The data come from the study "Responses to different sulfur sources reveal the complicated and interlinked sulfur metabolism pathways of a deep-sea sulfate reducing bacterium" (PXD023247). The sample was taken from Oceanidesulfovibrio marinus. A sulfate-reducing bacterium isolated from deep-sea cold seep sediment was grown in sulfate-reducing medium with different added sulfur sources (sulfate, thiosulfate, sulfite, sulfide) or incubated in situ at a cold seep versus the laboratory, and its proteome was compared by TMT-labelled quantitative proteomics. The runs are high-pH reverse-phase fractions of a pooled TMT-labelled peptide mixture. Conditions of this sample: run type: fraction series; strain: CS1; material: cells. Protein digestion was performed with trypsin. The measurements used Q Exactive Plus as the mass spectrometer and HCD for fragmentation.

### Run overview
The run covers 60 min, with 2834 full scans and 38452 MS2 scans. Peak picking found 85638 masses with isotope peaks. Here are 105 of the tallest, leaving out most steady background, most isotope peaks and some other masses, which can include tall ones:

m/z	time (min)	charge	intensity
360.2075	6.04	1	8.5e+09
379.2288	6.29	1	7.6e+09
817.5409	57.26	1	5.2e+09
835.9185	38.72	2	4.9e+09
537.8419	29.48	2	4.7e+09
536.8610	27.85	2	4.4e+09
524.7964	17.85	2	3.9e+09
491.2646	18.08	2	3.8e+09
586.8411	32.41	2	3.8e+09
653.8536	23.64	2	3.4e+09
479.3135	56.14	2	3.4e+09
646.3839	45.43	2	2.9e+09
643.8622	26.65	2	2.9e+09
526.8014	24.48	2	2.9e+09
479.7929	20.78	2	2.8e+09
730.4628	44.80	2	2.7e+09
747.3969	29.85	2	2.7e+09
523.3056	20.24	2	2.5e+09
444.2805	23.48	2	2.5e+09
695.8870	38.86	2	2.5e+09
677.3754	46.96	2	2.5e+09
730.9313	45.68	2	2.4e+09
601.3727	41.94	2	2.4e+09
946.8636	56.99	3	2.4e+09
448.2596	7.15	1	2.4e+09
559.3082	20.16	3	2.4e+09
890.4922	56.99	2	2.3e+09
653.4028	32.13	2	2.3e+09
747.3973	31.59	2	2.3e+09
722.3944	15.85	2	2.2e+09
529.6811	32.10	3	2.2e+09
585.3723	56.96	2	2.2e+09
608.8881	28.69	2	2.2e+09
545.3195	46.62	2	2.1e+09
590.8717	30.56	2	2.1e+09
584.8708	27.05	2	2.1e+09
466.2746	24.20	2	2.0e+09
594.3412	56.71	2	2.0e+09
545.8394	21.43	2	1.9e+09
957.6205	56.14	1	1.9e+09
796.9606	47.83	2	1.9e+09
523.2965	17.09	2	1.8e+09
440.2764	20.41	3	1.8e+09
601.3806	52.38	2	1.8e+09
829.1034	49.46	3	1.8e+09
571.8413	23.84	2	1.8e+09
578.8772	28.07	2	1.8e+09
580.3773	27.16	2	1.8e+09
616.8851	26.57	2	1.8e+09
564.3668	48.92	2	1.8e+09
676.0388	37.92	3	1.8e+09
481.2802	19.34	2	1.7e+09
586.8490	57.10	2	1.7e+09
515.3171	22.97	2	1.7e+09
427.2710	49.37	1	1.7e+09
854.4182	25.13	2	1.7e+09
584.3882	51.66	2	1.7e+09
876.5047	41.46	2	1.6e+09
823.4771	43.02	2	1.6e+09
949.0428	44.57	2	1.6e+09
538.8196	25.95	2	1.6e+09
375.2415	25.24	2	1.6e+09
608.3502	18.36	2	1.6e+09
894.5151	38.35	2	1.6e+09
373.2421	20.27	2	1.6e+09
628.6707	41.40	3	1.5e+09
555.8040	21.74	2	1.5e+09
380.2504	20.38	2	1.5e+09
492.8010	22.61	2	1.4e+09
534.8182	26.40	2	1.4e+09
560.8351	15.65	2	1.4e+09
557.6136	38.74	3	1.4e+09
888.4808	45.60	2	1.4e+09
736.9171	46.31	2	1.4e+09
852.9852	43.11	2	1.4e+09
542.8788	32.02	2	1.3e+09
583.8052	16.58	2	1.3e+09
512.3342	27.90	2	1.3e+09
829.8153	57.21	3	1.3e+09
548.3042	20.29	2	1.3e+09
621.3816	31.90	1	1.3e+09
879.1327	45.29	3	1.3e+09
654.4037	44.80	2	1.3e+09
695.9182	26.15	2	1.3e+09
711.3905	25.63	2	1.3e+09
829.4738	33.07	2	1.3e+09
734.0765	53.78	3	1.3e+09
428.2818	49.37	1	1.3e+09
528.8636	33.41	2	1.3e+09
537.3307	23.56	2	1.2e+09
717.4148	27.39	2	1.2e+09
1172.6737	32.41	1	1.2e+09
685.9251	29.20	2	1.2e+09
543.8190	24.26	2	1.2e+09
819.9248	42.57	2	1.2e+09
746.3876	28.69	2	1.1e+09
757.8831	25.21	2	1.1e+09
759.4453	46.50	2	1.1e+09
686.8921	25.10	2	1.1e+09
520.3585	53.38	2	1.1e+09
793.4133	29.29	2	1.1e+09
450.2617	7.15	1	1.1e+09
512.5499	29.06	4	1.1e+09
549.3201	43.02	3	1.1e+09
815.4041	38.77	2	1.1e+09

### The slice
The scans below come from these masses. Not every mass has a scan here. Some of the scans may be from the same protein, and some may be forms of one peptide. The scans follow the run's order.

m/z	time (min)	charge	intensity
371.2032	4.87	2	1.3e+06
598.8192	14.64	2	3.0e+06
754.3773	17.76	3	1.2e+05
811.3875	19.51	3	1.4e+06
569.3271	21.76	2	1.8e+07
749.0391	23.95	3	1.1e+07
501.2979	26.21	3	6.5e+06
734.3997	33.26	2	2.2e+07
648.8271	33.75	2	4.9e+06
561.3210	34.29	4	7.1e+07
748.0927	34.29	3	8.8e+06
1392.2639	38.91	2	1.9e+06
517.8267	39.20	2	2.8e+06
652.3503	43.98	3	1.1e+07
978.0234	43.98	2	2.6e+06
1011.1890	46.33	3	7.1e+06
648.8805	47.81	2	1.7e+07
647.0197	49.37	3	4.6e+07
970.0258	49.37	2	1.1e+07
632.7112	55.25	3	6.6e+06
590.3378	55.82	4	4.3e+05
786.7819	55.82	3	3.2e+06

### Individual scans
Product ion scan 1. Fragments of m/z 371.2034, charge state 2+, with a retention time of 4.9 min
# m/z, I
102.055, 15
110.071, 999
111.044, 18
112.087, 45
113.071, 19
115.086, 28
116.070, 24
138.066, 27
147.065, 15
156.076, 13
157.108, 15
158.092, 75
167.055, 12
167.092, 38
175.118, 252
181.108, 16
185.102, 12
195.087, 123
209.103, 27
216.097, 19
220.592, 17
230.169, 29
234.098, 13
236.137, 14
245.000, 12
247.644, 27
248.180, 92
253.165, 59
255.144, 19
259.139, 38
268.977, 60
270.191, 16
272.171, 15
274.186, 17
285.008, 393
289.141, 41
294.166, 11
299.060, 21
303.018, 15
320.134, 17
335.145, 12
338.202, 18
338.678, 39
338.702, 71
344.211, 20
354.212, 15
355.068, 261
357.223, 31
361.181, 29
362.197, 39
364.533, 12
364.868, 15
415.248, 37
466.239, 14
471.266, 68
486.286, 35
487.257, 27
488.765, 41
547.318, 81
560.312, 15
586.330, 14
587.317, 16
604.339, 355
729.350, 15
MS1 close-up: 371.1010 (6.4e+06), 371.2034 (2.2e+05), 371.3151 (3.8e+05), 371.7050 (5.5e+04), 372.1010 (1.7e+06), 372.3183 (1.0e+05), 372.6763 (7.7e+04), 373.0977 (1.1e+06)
Peak labels: none made
Match: no confident match

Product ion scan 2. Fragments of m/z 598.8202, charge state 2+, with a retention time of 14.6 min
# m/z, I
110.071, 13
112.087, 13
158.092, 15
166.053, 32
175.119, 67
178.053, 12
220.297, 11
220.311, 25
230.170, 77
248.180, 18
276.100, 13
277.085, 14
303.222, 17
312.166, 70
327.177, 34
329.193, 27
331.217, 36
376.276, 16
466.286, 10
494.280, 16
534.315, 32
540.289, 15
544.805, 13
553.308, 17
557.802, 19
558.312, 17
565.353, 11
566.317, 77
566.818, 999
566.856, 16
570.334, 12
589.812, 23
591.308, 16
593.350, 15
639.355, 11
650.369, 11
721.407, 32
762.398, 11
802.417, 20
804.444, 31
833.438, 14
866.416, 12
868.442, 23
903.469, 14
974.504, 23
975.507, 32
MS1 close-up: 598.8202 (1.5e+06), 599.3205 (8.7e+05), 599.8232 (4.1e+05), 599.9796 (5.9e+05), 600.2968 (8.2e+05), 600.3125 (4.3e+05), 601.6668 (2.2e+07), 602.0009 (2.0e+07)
Peak labels:
y1	175.119
y3	329.193
y8	866.416
b1	331.217
b2	494.280
b3	593.350
b4	650.369
b5	721.407
b6	868.442
y1-17	158.092
y3-17	312.166
y6-64	540.289
y7-64	639.355
y8-64	802.417
b6-64	804.444
a1	303.222
a2	466.286
a3	565.353
precursor-64^2+	566.818
precursor-18^2+	589.812
immonium R-17	112.087
tag ion	230.170
Match: (+229.16)-TYVGAM(+15.99)PGR
Reliability: secure, 99%

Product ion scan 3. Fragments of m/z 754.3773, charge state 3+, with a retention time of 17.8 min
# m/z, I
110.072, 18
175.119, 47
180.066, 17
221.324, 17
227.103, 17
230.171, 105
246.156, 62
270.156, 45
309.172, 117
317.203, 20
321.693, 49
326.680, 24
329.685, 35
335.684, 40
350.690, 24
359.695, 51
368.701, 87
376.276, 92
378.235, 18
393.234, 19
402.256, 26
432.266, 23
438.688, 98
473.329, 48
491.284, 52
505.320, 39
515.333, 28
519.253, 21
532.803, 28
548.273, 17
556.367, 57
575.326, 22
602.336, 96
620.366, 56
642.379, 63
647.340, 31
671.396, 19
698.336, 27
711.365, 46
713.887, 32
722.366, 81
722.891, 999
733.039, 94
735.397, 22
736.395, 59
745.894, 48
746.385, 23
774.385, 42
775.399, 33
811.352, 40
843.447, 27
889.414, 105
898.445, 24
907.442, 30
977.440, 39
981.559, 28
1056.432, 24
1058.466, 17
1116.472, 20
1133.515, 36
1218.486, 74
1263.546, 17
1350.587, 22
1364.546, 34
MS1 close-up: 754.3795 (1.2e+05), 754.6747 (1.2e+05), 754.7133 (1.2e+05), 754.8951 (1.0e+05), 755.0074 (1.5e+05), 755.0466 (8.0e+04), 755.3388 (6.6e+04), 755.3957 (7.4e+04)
Peak labels:
y1	376.276
y2	505.320
y3	642.379
y3^2+	321.693
y4^2+	378.235
y6	981.559
y6^2+	491.284
b3	548.273
b4	647.340
b5	775.399
b8	1133.515
precursor-64^3+	733.039
immonium H	110.072
tag ion	230.171
Match: (+229.16)-GTC(+57.02)VQQDDM(+15.99)PEIHEK(+229.16)
Reliability: favoured, 80%

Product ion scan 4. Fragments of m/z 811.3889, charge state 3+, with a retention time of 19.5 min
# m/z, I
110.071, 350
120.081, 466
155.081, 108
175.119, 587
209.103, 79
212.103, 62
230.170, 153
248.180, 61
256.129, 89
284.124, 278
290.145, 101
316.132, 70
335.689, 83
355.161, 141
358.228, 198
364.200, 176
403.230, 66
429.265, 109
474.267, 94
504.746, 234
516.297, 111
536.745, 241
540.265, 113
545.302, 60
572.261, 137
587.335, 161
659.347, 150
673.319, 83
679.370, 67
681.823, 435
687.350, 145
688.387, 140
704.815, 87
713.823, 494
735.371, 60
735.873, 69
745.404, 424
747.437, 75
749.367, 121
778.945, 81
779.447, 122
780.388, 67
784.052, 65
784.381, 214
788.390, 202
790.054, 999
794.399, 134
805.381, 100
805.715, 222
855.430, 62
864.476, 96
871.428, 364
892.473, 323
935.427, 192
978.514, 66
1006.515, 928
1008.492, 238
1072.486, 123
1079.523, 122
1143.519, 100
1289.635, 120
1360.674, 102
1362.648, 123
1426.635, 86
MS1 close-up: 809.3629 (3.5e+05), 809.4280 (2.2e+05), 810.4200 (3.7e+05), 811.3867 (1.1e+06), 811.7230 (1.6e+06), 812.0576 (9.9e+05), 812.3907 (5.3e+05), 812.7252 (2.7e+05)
Peak labels:
y1	175.119
y2	290.145
y3	403.230
y4	474.267
y5	545.302
y6	659.347
y7	788.390
y8	935.427
y9	1072.486
y9^2+	536.745
y10	1143.519
y10^2+	572.261
y13	1426.635
y13^2+	713.823
b1	358.228
b2	429.265
b3	516.297
b4	587.335
b5	688.387
b6	745.404
b7	892.473
b8	1006.515
b11	1289.635
b12	1360.674
b13^2+	749.367
y8-64	871.428
y9-64^2+	504.746
y10-64	1079.523
y10-64^2+	540.265
y13-64^2+	681.823
y13-18^2+	704.815
a7	864.476
a8	978.514
precursor-64^3+	790.054
precursor-18^3+	805.381
precursor-17^3+	805.715
internal-PG	155.081
internal-AH	209.103
internal-NP	212.103
internal-PGE	284.124
internal-PGEA	355.161
immonium H	110.071
immonium F	120.081
tag ion	230.170
Match: (+229.16)-QASATGFNPGEAHM(+15.99)ENAAIDR
Reliability: secure, 99%

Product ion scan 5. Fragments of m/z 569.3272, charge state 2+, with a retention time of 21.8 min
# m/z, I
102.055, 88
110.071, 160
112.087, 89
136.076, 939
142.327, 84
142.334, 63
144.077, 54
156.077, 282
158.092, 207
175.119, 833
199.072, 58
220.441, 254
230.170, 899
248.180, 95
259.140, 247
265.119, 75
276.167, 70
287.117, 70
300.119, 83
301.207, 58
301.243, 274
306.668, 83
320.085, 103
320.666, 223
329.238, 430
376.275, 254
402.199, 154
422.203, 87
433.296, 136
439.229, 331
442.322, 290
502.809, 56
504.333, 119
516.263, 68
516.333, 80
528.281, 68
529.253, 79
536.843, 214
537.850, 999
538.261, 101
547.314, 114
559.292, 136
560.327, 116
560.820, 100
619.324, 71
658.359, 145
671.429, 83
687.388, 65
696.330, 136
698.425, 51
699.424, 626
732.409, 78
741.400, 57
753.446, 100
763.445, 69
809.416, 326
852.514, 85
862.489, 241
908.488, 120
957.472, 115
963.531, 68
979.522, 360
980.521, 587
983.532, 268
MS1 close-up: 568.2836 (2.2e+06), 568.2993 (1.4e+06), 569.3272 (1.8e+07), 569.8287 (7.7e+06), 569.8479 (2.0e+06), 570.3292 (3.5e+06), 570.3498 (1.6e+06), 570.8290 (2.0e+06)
Peak labels:
y1	175.119
y2	276.167
y3	439.229
y5	696.330
y6	809.416
b1	329.238
b2	442.322
b4	699.424
b5	862.489
b6	963.531
y1-17	158.092
y2-17	259.140
y3-17	422.203
a1	301.243
a4	671.429
internal-YT	265.119
immonium E	102.055
immonium R-17	112.087
immonium Y	136.076
tag ion	230.170
Match: (+229.16)-VIQEYTR
Reliability: secure, 98%

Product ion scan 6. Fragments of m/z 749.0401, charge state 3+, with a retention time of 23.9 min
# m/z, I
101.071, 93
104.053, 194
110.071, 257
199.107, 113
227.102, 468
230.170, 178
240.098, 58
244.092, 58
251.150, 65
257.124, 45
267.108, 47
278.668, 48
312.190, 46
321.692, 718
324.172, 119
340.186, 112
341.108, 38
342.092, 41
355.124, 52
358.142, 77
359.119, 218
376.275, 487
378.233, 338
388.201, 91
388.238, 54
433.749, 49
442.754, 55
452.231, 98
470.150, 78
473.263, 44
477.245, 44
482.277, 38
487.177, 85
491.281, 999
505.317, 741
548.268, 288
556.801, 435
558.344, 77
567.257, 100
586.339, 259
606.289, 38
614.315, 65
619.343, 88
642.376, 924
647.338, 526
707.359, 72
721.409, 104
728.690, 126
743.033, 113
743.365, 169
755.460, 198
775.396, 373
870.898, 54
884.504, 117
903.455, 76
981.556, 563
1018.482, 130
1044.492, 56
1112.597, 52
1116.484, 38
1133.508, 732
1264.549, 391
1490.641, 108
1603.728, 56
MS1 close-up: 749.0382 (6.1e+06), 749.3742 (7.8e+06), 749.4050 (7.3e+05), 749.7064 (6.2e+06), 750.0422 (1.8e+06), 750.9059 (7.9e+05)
Peak labels:
y1	376.275
y2	505.317
y3	642.376
y3^2+	321.692
y4	755.460
y4^2+	378.233
y5	884.504
y5^2+	442.754
y6	981.556
y6^2+	491.281
y7	1112.597
y7^2+	556.801
y8^2+	614.315
b2	388.238
b3	548.268
b4	647.338
b5	775.396
b6	903.455
b7	1018.482
b8	1133.508
b9	1264.549
b11	1490.641
b12	1603.728
b13^2+	870.898
y5-18^2+	433.749
y6-18^2+	482.277
b8-17	1116.484
a4	619.343
precursor-18^3+	743.033
precursor-17^3+	743.365
internal-PE-28	199.107
internal-PE	227.102
internal-QD	244.092
internal-IH	251.150
internal-QQ	257.124
internal-HE	267.108
internal-PEI	340.186
internal-MPE	358.142
internal-QDD	359.119
internal-PEIH	477.245
internal-QQDD	487.177
internal-PEIHE	606.289
immonium Q	101.071
immonium M	104.053
immonium H	110.071
tag ion	230.170
Match: (+229.16)-GTC(+57.02)VQQDDMPEIHEK(+229.16)
Reliability: secure, 99%

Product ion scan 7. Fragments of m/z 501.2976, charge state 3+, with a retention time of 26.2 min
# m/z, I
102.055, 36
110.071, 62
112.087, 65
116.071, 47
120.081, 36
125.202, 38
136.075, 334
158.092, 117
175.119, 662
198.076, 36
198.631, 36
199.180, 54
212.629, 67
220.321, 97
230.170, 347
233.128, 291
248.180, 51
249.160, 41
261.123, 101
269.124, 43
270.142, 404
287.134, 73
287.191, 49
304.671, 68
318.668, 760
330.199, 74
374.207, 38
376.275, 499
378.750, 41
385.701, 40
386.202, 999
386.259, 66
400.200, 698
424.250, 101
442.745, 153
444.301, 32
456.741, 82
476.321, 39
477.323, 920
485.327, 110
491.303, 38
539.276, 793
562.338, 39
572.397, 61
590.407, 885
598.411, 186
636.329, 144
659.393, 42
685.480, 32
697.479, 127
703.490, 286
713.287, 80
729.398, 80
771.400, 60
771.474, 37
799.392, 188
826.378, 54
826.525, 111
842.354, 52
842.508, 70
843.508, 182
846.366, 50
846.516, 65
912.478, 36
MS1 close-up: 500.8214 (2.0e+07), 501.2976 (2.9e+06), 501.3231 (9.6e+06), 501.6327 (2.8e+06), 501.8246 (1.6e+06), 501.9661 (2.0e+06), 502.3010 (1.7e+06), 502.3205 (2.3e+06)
Peak labels:
y1	376.275
y2	477.323
y3	590.407
y4	703.490
b1	287.191
b2	424.250
b2^2+	212.629
b3	539.276
b3^2+	270.142
b4	636.329
b4^2+	318.668
b5	799.392
b5^2+	400.200
b6	912.478
b6^2+	456.741
y3-18	572.397
y4-18	685.480
a5	771.400
internal-PY-28	233.128
internal-PY	261.123
internal-PYI	374.207
immonium H	110.071
immonium Y	136.075
tag ion	230.170
Match: (+229.16)-GHDPYILTK(+229.16)
Reliability: secure, 99%
Looks chimeric with: (+229.16)-GVVLVER [z=2] - y1 175.119, b2 386.259, b3 485.327, b4 598.411, b5 697.479, b6 826.525

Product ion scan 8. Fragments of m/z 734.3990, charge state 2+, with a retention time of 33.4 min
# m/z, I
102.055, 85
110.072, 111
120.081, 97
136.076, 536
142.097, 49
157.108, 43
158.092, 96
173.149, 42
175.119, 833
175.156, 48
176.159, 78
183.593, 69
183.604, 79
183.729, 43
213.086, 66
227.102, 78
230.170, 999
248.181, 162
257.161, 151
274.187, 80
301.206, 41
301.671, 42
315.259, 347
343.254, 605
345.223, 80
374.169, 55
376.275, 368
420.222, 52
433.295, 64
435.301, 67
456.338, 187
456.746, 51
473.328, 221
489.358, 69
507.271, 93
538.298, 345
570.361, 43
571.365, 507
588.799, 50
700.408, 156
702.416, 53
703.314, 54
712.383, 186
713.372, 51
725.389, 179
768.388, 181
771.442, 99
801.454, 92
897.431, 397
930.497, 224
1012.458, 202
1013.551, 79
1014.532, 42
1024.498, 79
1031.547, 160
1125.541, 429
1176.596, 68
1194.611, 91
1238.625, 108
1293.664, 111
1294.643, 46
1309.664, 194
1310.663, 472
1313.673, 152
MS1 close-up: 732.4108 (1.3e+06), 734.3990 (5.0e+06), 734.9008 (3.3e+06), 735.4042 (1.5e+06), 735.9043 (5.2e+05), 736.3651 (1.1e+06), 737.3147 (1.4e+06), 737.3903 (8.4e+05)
Peak labels:
y1	175.119
y2	274.187
y4	538.298
y6	768.388
y7	897.431
y8	1012.458
y9	1125.541
b1	343.254
b2	456.338
b3	571.365
b4	700.408
b5	801.454
b6	930.497
b7	1031.547
b8	1194.611
y1-18	157.108
y1-17	158.092
y2-17	257.161
y3-17	420.222
b8-18	1176.596
a1	315.259
precursor-18^2+	725.389
immonium E	102.055
immonium Y	136.076
tag ion	230.170
Match: (+229.16)-IIDETETYVR
Reliability: secure, 99%

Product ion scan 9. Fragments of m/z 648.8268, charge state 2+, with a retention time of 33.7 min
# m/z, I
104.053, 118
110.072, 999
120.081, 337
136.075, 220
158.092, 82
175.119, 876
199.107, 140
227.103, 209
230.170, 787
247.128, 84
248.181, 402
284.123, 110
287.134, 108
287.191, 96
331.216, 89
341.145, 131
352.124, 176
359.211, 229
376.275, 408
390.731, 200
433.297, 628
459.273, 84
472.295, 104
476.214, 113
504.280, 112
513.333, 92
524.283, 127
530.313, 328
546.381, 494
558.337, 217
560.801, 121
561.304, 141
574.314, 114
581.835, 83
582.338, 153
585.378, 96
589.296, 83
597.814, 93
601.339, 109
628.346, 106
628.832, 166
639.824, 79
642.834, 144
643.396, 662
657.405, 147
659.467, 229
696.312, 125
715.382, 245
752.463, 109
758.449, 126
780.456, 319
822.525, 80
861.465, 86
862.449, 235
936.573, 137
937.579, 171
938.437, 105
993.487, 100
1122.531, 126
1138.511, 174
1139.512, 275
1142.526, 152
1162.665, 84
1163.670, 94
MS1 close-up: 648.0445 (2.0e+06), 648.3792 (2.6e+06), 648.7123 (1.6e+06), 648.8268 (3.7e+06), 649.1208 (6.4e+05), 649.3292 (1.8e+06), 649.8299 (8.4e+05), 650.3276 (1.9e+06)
Peak labels:
y1	175.119
y5	696.312
y7	938.437
b1	359.211
b2	472.295
b3	601.339
b4	715.382
b5	862.449
b6	993.487
b7	1122.531
y1-17	158.092
y2-17	287.134
a1	331.216
precursor-18^2+	639.824
immonium M	104.053
immonium F	120.081
tag ion	230.170
Match: (+229.16)-ELENFMER
Reliability: secure, 99%
Looks chimeric with: (+229.16)-QTALHPEGGYLLGK(+229.16) [z=3] - y1 376.275, y2 433.297, b2 459.273, b3 530.313, y3 546.381, b4 643.396, y4 659.467, b5 780.456, y5 822.525, y7 936.573, y9 1162.665

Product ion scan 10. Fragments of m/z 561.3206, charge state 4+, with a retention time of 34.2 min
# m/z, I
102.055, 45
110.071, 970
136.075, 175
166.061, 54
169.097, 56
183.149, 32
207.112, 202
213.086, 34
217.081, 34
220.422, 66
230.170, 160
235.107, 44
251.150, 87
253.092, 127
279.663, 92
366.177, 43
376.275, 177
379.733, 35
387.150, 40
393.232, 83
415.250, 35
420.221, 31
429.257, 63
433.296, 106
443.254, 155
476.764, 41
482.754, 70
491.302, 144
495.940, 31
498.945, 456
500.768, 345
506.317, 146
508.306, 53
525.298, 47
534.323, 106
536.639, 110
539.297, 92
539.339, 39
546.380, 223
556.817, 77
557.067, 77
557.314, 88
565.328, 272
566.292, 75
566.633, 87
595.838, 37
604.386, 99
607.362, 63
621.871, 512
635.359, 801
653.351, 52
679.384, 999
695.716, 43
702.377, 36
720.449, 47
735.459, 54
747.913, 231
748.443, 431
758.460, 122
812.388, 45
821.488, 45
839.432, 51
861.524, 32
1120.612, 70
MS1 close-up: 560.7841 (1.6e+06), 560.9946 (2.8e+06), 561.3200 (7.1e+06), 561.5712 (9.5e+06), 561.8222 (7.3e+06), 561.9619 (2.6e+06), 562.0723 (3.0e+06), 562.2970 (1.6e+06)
Peak labels:
y1	376.275
y2	433.296
y3	546.380
y5	758.460
y5^2+	379.733
y7^2+	508.306
y8^2+	565.328
y9^2+	621.871
y10^2+	679.384
y11^2+	747.913
y11^3+	498.945
y12^3+	536.639
b1	393.232
b2	506.317
b3	635.359
b4	748.443
b5^2+	443.254
b6^2+	500.768
b7^2+	557.314
a3	607.362
a4	720.449
precursor-18^4+	556.817
precursor-17^4+	557.067
internal-PD	213.086
internal-IH	251.150
internal-HD	253.092
internal-IHD	366.177
immonium E	102.055
immonium H	110.071
immonium Y	136.075
tag ion	230.170
Match: (+229.16)-YIEIHDINTRPDLGK(+229.16)
Reliability: secure, 99%

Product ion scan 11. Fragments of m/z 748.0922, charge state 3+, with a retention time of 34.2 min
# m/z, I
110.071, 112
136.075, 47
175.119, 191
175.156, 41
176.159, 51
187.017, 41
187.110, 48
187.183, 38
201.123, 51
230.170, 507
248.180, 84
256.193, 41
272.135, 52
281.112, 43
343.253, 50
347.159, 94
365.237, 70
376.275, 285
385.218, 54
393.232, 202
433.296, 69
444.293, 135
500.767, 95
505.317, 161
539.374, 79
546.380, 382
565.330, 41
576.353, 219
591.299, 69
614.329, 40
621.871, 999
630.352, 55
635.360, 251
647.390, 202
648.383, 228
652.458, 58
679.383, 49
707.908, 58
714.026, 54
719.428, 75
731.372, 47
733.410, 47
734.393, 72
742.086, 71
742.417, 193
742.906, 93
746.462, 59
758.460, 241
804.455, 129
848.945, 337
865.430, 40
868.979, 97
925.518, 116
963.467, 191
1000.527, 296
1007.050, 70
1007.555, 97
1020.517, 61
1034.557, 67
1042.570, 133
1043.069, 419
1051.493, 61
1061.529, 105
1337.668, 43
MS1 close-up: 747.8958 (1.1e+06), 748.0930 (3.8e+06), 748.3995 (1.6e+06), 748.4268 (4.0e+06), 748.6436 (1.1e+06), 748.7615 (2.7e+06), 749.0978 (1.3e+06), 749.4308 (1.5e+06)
Same neutral mass as scan 10, at another charge and at about the same time. Recurring here: scan 10's b6^2+, y1, y2, y3, y5, y8^2+, y9^2+ and y10^2+.
Peak labels:
y1	376.275
y2	433.296
y3	546.380
y5	758.460
y8^2+	565.330
y9^2+	621.871
y10^2+	679.383
y12^2+	804.455
y13^2+	868.979
y14^2+	925.518
b1	393.232
b3	635.360
b6	1000.527
b6^2+	500.767
b8^2+	614.329
b10^2+	742.906
b12^2+	848.945
b10-17^2+	734.393
a1	365.237
precursor-18^3+	742.086
precursor-17^3+	742.417
immonium H	110.071
immonium Y	136.075
tag ion	230.170
Match: (+229.16)-YIEIHDINTRPDLGK(+229.16)
Reliability: secure, 99%

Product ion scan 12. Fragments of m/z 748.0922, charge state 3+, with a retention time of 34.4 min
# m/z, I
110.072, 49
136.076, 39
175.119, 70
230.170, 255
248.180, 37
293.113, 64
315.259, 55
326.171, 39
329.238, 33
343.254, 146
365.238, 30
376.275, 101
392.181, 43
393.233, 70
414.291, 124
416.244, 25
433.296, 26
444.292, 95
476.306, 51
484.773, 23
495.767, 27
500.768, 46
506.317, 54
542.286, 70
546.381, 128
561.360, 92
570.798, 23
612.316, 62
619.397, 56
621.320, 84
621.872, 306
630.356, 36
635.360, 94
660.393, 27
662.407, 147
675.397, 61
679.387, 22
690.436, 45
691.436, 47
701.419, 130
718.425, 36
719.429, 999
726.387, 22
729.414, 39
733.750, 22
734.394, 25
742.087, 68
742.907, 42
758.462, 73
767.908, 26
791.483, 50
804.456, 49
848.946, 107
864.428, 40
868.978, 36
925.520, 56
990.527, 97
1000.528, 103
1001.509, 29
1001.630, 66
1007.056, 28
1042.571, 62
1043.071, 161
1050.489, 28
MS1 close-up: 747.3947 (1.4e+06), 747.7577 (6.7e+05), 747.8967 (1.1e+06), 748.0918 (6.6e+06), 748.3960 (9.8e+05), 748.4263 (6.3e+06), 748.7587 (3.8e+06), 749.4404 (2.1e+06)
The same precursor as scan 11 and at about the same time. The peaks in common include scan 11's y2, y3, y5, y9^2+, y10^2+, y12^2+, y13^2+ and y14^2+.
Peak labels:
y1	376.275
y2	433.296
y3	546.381
y5	758.462
y9^2+	621.872
y10^2+	679.387
y12^2+	804.456
y13^2+	868.978
y14^2+	925.520
b1	393.233
b2	506.317
b3	635.360
b6	1000.528
b6^2+	500.768
b10^2+	742.907
b12^2+	848.946
b10-17^2+	734.394
a1	365.238
precursor-18^3+	742.087
internal-PDL	326.171
immonium H	110.072
immonium Y	136.076
tag ion	230.170
Match: (+229.16)-YIEIHDINTRPDLGK(+229.16)
Reliability: secure, 99%

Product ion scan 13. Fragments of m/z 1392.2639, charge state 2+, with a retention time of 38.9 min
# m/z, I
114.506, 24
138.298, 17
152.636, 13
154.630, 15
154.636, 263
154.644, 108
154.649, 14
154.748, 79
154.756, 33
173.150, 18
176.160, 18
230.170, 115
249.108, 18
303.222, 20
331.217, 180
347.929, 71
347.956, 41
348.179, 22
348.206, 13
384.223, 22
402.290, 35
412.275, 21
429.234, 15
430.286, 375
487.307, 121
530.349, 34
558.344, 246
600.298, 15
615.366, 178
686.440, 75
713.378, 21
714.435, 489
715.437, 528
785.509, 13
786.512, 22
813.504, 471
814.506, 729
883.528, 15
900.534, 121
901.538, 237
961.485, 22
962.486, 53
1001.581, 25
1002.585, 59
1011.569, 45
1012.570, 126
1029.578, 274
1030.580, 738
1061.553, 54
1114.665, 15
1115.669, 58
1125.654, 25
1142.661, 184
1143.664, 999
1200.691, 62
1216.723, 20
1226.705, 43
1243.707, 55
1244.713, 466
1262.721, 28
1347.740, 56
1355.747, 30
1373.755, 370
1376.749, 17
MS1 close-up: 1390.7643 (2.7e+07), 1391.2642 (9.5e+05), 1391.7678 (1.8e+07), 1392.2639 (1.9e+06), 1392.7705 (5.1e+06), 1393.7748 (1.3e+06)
Peak labels: none made
Match: unidentified

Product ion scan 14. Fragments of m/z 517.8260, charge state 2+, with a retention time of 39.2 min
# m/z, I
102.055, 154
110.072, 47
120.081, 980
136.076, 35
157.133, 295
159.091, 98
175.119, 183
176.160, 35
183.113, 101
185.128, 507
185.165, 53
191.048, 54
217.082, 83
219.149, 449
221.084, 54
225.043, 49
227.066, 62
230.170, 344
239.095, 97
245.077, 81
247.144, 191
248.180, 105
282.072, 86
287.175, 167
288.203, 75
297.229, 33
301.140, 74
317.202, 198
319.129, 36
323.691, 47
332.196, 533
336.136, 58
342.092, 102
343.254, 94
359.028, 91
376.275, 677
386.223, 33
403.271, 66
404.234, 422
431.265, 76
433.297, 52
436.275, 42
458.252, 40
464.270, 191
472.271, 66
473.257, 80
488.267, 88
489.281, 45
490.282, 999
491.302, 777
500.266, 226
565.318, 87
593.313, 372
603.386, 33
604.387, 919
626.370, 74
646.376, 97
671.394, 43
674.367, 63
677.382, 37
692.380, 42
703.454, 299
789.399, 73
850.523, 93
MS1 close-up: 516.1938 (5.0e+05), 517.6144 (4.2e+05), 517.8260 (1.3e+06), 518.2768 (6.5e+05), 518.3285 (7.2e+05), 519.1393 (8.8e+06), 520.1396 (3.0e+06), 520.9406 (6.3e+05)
Peak labels:
y1	376.275
y2	491.302
y3	604.387
y4	703.454
y5	850.523
b2	185.128
b3	332.196
b4	431.265
a2	157.133
a4	403.271
internal-FV-28	219.149
internal-FV	247.144
immonium F	120.081
tag ion	230.170
Match: ALFVIDK(+229.16)
Reliability: secure, 98%

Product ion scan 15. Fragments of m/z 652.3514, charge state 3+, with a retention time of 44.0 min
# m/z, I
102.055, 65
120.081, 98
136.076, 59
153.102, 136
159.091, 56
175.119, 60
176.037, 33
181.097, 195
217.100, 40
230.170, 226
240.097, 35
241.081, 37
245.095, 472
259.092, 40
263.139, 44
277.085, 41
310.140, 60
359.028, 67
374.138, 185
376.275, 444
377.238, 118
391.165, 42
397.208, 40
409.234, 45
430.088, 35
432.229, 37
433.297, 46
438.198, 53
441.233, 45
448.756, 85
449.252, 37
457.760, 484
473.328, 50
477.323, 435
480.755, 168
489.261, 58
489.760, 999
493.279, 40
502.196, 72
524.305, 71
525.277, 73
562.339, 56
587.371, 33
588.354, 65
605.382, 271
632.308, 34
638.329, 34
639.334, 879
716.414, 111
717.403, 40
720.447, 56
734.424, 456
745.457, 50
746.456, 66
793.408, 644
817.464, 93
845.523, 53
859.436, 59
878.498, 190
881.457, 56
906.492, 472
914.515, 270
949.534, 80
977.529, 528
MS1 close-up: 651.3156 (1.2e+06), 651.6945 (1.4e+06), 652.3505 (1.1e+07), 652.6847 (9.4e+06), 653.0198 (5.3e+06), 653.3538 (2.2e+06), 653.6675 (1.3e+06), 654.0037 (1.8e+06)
Peak labels:
y1	376.275
y2	477.323
y3	605.382
y4	734.424
y5	881.457
y5^2+	441.233
y6^2+	489.760
y7^2+	525.277
b1	377.238
b2	524.305
b3	639.334
b5	793.408
b6	906.492
b7	977.529
y3-18	587.371
y3-17	588.354
y4-18	716.414
y4-17	717.403
y5-64	817.464
y5-64^2+	409.234
y5-18^2+	432.229
y6-64	914.515
y6-64^2+	457.760
y6-18^2+	480.755
y7-64^2+	493.279
a6	878.498
a7	949.534
internal-PM(+15.99)-28	217.100
internal-PM(+15.99)	245.095
internal-M(+15.99)E	277.085
internal-PM(+15.99)E	374.138
internal-PM(+15.99)EQ	502.196
immonium E	102.055
immonium F	120.081
tag ion	230.170
Match: (+229.16)-FFDPGLAPM(+15.99)EQTK(+229.16)
Reliability: secure, 99%

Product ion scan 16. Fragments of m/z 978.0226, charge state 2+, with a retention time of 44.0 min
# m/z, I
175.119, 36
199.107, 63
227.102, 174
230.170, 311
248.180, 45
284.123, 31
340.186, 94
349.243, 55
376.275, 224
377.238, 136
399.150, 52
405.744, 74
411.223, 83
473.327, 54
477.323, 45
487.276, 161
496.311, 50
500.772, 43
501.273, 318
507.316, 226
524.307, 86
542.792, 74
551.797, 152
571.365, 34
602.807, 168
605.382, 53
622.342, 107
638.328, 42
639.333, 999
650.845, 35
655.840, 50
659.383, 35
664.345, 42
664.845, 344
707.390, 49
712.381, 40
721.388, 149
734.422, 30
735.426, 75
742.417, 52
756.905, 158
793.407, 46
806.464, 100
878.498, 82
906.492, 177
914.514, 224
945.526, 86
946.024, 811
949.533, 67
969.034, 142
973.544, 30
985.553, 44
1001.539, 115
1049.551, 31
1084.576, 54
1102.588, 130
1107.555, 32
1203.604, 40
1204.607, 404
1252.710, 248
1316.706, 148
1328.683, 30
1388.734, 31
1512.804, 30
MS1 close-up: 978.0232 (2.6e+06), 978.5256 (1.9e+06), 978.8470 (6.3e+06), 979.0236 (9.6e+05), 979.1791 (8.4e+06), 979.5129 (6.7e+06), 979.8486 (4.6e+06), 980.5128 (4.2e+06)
The same neutral mass as scan 15, in a different charge state and at about the same time. Shared peaks include scan 15's b2, b3, b5, b6, y1, y2, y3 and y4.
Peak labels:
y1	376.275
y2	477.323
y3	605.382
y4	734.422
y7	1049.551
y10	1316.706
b1	377.238
b2	524.307
b3	639.333
b5	793.407
b6	906.492
y6-64	914.514
y7-64	985.553
y10-64	1252.710
b9-18	1203.604
a1	349.243
a2	496.311
a6	878.498
precursor-64^2+	946.024
tag ion	230.170
Match: (+229.16)-FFDPGLAPM(+15.99)EQTK(+229.16)
Reliability: secure, 99%

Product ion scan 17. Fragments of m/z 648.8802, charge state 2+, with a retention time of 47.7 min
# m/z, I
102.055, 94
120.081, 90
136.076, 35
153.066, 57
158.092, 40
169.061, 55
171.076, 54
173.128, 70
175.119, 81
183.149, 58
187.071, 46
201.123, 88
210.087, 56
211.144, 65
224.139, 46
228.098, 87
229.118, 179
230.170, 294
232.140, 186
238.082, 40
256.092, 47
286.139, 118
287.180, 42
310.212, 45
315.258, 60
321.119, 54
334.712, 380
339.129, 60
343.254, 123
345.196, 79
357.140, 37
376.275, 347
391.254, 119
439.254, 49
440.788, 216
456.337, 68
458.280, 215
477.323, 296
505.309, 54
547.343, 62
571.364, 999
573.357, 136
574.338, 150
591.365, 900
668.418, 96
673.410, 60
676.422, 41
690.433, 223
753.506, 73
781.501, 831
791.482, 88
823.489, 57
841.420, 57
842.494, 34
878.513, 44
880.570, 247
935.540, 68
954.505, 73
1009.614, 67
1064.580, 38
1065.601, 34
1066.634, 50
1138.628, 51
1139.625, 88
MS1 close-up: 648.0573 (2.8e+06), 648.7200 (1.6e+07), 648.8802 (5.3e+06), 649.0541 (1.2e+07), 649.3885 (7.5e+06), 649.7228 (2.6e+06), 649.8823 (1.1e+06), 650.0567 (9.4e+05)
Peak labels:
y1	175.119
y2	232.140
y7	841.420
y8	954.505
b1	343.254
b2	456.337
b4	676.422
b5	823.489
y1-17	158.092
a1	315.258
immonium E	102.055
immonium F	120.081
immonium Y	136.076
tag ion	230.170
Match: (+229.16)-IIYGFIEGR
Reliability: probable, 90%
Looks chimeric with: (+229.16)-DLLPIVEGSTVNTK(+229.16) [z=3] - y1 376.275, b2 458.280, y2 477.323, b3 571.364, y3 591.365, b4 668.418, y4 690.433, b5 781.501, y5 791.482, y6 878.513, b6 880.570, y7 935.540, b7 1009.614, y8 1064.580, b8 1066.634

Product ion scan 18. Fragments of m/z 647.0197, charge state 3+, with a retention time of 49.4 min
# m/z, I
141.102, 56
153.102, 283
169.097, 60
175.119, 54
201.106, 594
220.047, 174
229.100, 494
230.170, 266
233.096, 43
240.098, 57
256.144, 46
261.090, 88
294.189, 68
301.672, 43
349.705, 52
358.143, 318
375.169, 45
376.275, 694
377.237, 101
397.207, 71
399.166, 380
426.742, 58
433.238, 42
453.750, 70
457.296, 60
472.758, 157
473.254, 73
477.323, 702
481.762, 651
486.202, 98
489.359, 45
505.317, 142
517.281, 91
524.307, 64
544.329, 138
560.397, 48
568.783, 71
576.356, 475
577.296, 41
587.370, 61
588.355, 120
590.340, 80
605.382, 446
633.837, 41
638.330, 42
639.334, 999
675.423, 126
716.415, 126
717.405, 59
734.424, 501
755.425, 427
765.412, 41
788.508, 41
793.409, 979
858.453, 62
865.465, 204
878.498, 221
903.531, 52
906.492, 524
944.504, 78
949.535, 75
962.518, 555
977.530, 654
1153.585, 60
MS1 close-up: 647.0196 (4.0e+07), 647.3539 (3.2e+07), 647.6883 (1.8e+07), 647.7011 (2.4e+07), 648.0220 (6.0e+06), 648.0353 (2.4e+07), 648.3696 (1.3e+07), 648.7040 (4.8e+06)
Against scan 16, the neutral mass is about 15.99 Da lighter. The peaks in common include that scan's b2, b3, b5, b6, y1, y2, y3 and y4.
Peak labels:
y1	376.275
y2	477.323
y3	605.382
y4	734.424
y5	865.465
y5^2+	433.238
y6	962.518
y6^2+	481.762
y7^2+	517.281
b1	377.237
b2	524.307
b3	639.334
b5	793.409
b6	906.492
b7	977.530
y3-18	587.370
y3-17	588.355
y3-18^2+	294.189
y4-18	716.415
y6-18	944.504
y6-18^2+	472.758
y6-17^2+	473.254
a5	765.412
a6	878.498
a7	949.535
internal-AP-28	141.102
internal-AP	169.097
internal-PM-28	201.106
internal-PM	229.100
internal-ME-28	233.096
internal-ME	261.090
internal-PME	358.143
internal-PMEQ	486.202
tag ion	230.170
Match: (+229.16)-FFDPGLAPMEQTK(+229.16)
Reliability: secure, 99%
Looks chimeric with: (+229.16)-QVSPNPWDLVAEK(+229.16) [z=3] - b2 457.296, y2 505.317, b3 544.329, y3 576.356, y4 675.423, b5 755.425, y5 788.508, y6 903.531, b8 1153.585

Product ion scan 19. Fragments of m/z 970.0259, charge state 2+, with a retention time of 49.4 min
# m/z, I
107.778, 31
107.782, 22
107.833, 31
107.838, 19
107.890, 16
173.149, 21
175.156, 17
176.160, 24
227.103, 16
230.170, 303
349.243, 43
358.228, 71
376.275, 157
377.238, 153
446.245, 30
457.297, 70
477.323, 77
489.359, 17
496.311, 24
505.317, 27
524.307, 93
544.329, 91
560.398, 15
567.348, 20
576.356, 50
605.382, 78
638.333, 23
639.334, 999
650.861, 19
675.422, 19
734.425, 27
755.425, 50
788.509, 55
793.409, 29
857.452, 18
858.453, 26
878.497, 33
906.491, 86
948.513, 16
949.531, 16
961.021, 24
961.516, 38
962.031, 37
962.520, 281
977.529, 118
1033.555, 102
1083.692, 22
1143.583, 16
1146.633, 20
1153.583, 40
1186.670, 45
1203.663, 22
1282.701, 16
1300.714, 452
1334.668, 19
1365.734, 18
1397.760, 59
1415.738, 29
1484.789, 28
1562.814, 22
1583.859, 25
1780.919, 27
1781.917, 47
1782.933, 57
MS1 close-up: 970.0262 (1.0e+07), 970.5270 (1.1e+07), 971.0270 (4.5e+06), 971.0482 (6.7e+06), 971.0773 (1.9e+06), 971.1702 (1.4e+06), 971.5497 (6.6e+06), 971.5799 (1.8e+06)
The same neutral mass as scan 18, at another charge and at about the same time. The peaks in common include scan 18's b5, b6, b7, y1, y2, y3, y4 and y6.
Peak labels:
y1	376.275
y2	477.323
y3	605.382
y4	734.425
y6	962.520
y7	1033.555
y8	1146.633
y9	1203.663
y10	1300.714
y10^2+	650.861
y11	1415.738
y12	1562.814
b1	377.238
b2	524.307
b3	639.334
b5	793.409
b6	906.491
b7	977.529
b10	1334.668
y10-18	1282.701
a1	349.243
a2	496.311
a6	878.497
a7	949.531
precursor-18^2+	961.021
precursor-17^2+	961.516
tag ion	230.170
Match: (+229.16)-FFDPGLAPMEQTK(+229.16)
Reliability: secure, 99%

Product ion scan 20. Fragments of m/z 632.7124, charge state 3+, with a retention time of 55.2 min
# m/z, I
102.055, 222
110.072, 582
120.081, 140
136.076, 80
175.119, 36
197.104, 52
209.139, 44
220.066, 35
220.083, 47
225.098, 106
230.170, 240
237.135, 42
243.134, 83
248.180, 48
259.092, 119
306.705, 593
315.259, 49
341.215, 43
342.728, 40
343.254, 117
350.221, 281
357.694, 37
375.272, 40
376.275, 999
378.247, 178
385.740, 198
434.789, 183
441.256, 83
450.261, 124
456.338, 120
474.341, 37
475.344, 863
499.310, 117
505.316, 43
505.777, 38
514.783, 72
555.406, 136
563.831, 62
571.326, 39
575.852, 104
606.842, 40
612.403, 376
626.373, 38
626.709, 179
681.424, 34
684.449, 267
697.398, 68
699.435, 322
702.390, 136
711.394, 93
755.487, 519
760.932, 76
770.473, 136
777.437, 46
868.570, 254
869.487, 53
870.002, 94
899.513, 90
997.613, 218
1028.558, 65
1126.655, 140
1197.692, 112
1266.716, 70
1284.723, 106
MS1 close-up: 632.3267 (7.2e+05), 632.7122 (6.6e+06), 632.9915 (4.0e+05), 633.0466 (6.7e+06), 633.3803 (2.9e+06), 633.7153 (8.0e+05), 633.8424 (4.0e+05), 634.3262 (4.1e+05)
Peak labels:
y1	376.275
y2	475.344
y3	612.403
y3^2+	306.705
y4	699.435
y4^2+	350.221
y5	770.473
y5^2+	385.740
y6	899.513
y6^2+	450.261
y7	1028.558
y7^2+	514.783
y8^2+	571.326
y9^2+	606.842
y12^2+	777.437
b1	343.254
b2	456.338
b3	555.406
b4	684.449
b5	755.487
b6	868.570
b7	997.613
b8	1126.655
b9	1197.692
b10	1284.723
b11^2+	711.394
b12^2+	760.932
y4-18	681.424
y4-18^2+	341.215
y6-18^2+	441.256
y7-18^2+	505.777
b10-18	1266.716
b11-18^2+	702.390
a1	315.259
precursor-18^3+	626.709
internal-SH-28	197.104
internal-HV-28	209.139
internal-SH	225.098
internal-HV	237.135
internal-LE	243.134
internal-EE	259.092
immonium E	102.055
immonium H	110.072
tag ion	230.170
Match: (+229.16)-LLVEALEEASHVK(+229.16)
Reliability: secure, 99%

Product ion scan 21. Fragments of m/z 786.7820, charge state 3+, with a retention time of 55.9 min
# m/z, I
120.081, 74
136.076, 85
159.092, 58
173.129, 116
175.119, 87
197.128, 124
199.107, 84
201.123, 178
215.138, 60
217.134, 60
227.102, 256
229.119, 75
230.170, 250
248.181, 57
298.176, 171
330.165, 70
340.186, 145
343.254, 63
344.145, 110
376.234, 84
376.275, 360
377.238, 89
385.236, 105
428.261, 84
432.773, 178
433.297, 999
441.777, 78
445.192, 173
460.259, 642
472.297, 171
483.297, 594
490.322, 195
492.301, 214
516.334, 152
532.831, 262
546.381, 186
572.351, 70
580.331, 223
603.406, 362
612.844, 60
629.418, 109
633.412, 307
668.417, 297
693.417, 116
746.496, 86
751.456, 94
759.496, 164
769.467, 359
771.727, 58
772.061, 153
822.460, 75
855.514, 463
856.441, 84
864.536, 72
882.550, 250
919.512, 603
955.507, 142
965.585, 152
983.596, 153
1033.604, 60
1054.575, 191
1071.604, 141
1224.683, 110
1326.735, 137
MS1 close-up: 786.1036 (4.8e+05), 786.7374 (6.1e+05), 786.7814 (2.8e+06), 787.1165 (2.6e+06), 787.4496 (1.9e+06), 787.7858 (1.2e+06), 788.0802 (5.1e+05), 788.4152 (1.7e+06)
Peak labels:
y1	376.275
y2	433.297
y3	580.331
y4	693.417
y5	822.460
y6	919.512
y6^2+	460.259
b2	472.297
b4	668.417
b5	769.467
b6	882.550
b7	983.596
b10	1326.735
y3-64	516.334
y4-64	629.418
y6-64	855.514
y6-64^2+	428.261
b5-18	751.456
b6-18	864.536
b7-18	965.585
internal-PVT	298.176
internal-TVE	330.165
internal-LPE	340.186
internal-VED	344.145
internal-TVED	445.192
tag ion	230.170
Match: (+229.16)-ELPVTITVEDLPELM(+15.99)GK(+229.16)
Reliability: secure, 99%

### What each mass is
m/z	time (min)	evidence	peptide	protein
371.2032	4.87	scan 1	unknown	-
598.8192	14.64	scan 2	(+229.16)-TYVGAM(+15.99)PGR	endopeptidase La (A0ABX6NI45)
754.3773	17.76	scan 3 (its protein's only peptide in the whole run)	(+229.16)-GTC(+57.02)VQQDDM(+15.99)PEIHEK(+229.16) (uncertain)	Flavodoxin family protein (A0ABX6NBL9), if the peptide is right (rests on one peptide)
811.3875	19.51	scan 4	(+229.16)-QASATGFNPGEAHM(+15.99)ENAAIDR	endopeptidase La (A0ABX6NI45)
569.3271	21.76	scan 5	(+229.16)-VIQEYTR	endopeptidase La (A0ABX6NI45)
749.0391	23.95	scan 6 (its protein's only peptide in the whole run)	(+229.16)-GTC(+57.02)VQQDDMPEIHEK(+229.16)	Flavodoxin family protein (A0ABX6NBL9) (rests on one peptide)
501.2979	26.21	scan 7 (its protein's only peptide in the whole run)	(+229.16)-GHDPYILTK(+229.16)	SPOR domain-containing protein (A0ABX6NEJ6) (rests on one peptide)
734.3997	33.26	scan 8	(+229.16)-IIDETETYVR	Uncharacterized protein (A0A6P1ZGR8)
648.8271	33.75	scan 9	(+229.16)-ELENFMER	AAA family ATPase (A0A6P1ZH46)
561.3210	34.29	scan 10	(+229.16)-YIEIHDINTRPDLGK(+229.16)	Peroxiredoxin (A0ABX6NI79)
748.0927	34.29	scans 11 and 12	(+229.16)-YIEIHDINTRPDLGK(+229.16)	Peroxiredoxin (A0ABX6NI79)
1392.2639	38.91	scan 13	unknown	-
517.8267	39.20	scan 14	ALFVIDK(+229.16)	Peroxiredoxin (A0ABX6NI79)
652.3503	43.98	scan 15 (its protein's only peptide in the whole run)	(+229.16)-FFDPGLAPM(+15.99)EQTK(+229.16)	Uncharacterized protein (A0ABX6NE63) (rests on one peptide)
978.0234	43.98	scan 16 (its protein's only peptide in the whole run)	(+229.16)-FFDPGLAPM(+15.99)EQTK(+229.16)	Uncharacterized protein (A0ABX6NE63) (rests on one peptide)
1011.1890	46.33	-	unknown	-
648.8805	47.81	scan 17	(+229.16)-IIYGFIEGR	Uncharacterized protein (A0A6P1ZGR8)
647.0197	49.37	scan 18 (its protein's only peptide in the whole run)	(+229.16)-FFDPGLAPMEQTK(+229.16)	Uncharacterized protein (A0ABX6NE63) (rests on one peptide)
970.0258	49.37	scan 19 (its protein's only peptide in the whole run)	(+229.16)-FFDPGLAPMEQTK(+229.16)	Uncharacterized protein (A0ABX6NE63) (rests on one peptide)
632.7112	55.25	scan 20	(+229.16)-LLVEALEEASHVK(+229.16)	AAA family ATPase (A0A6P1ZH46)
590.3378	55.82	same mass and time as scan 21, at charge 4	(+229.16)-ELPVTITVEDLPELM(+15.99)GK(+229.16)	endopeptidase La (A0ABX6NI45)
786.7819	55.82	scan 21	(+229.16)-ELPVTITVEDLPELM(+15.99)GK(+229.16)	endopeptidase La (A0ABX6NI45)

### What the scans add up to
- Scans 2, 4, 5 and 21: 4 peptides of endopeptidase La (E8L03_15900, A0ABX6NI45). These scans cover residues 291-299, 405-432 and 460-476 of its 672 residues.
- Scans 8 and 17: 2 peptides of Uncharacterized protein (DQK91_13620, A0A6P1ZGR8). These scans cover residues 83-91 and 121-130 of its 196 residues.
- Scans 9 and 20: 2 peptides of AAA family ATPase (DQK91_09810, A0A6P1ZH46). These scans cover residues 227-234 and 298-310 of its 335 residues.
- Scans 10, 11, 12 and 14: 2 peptides of Peroxiredoxin (E8L03_16050, A0ABX6NI79). These scans cover residues 169-175 and 181-195 of its 207 residues.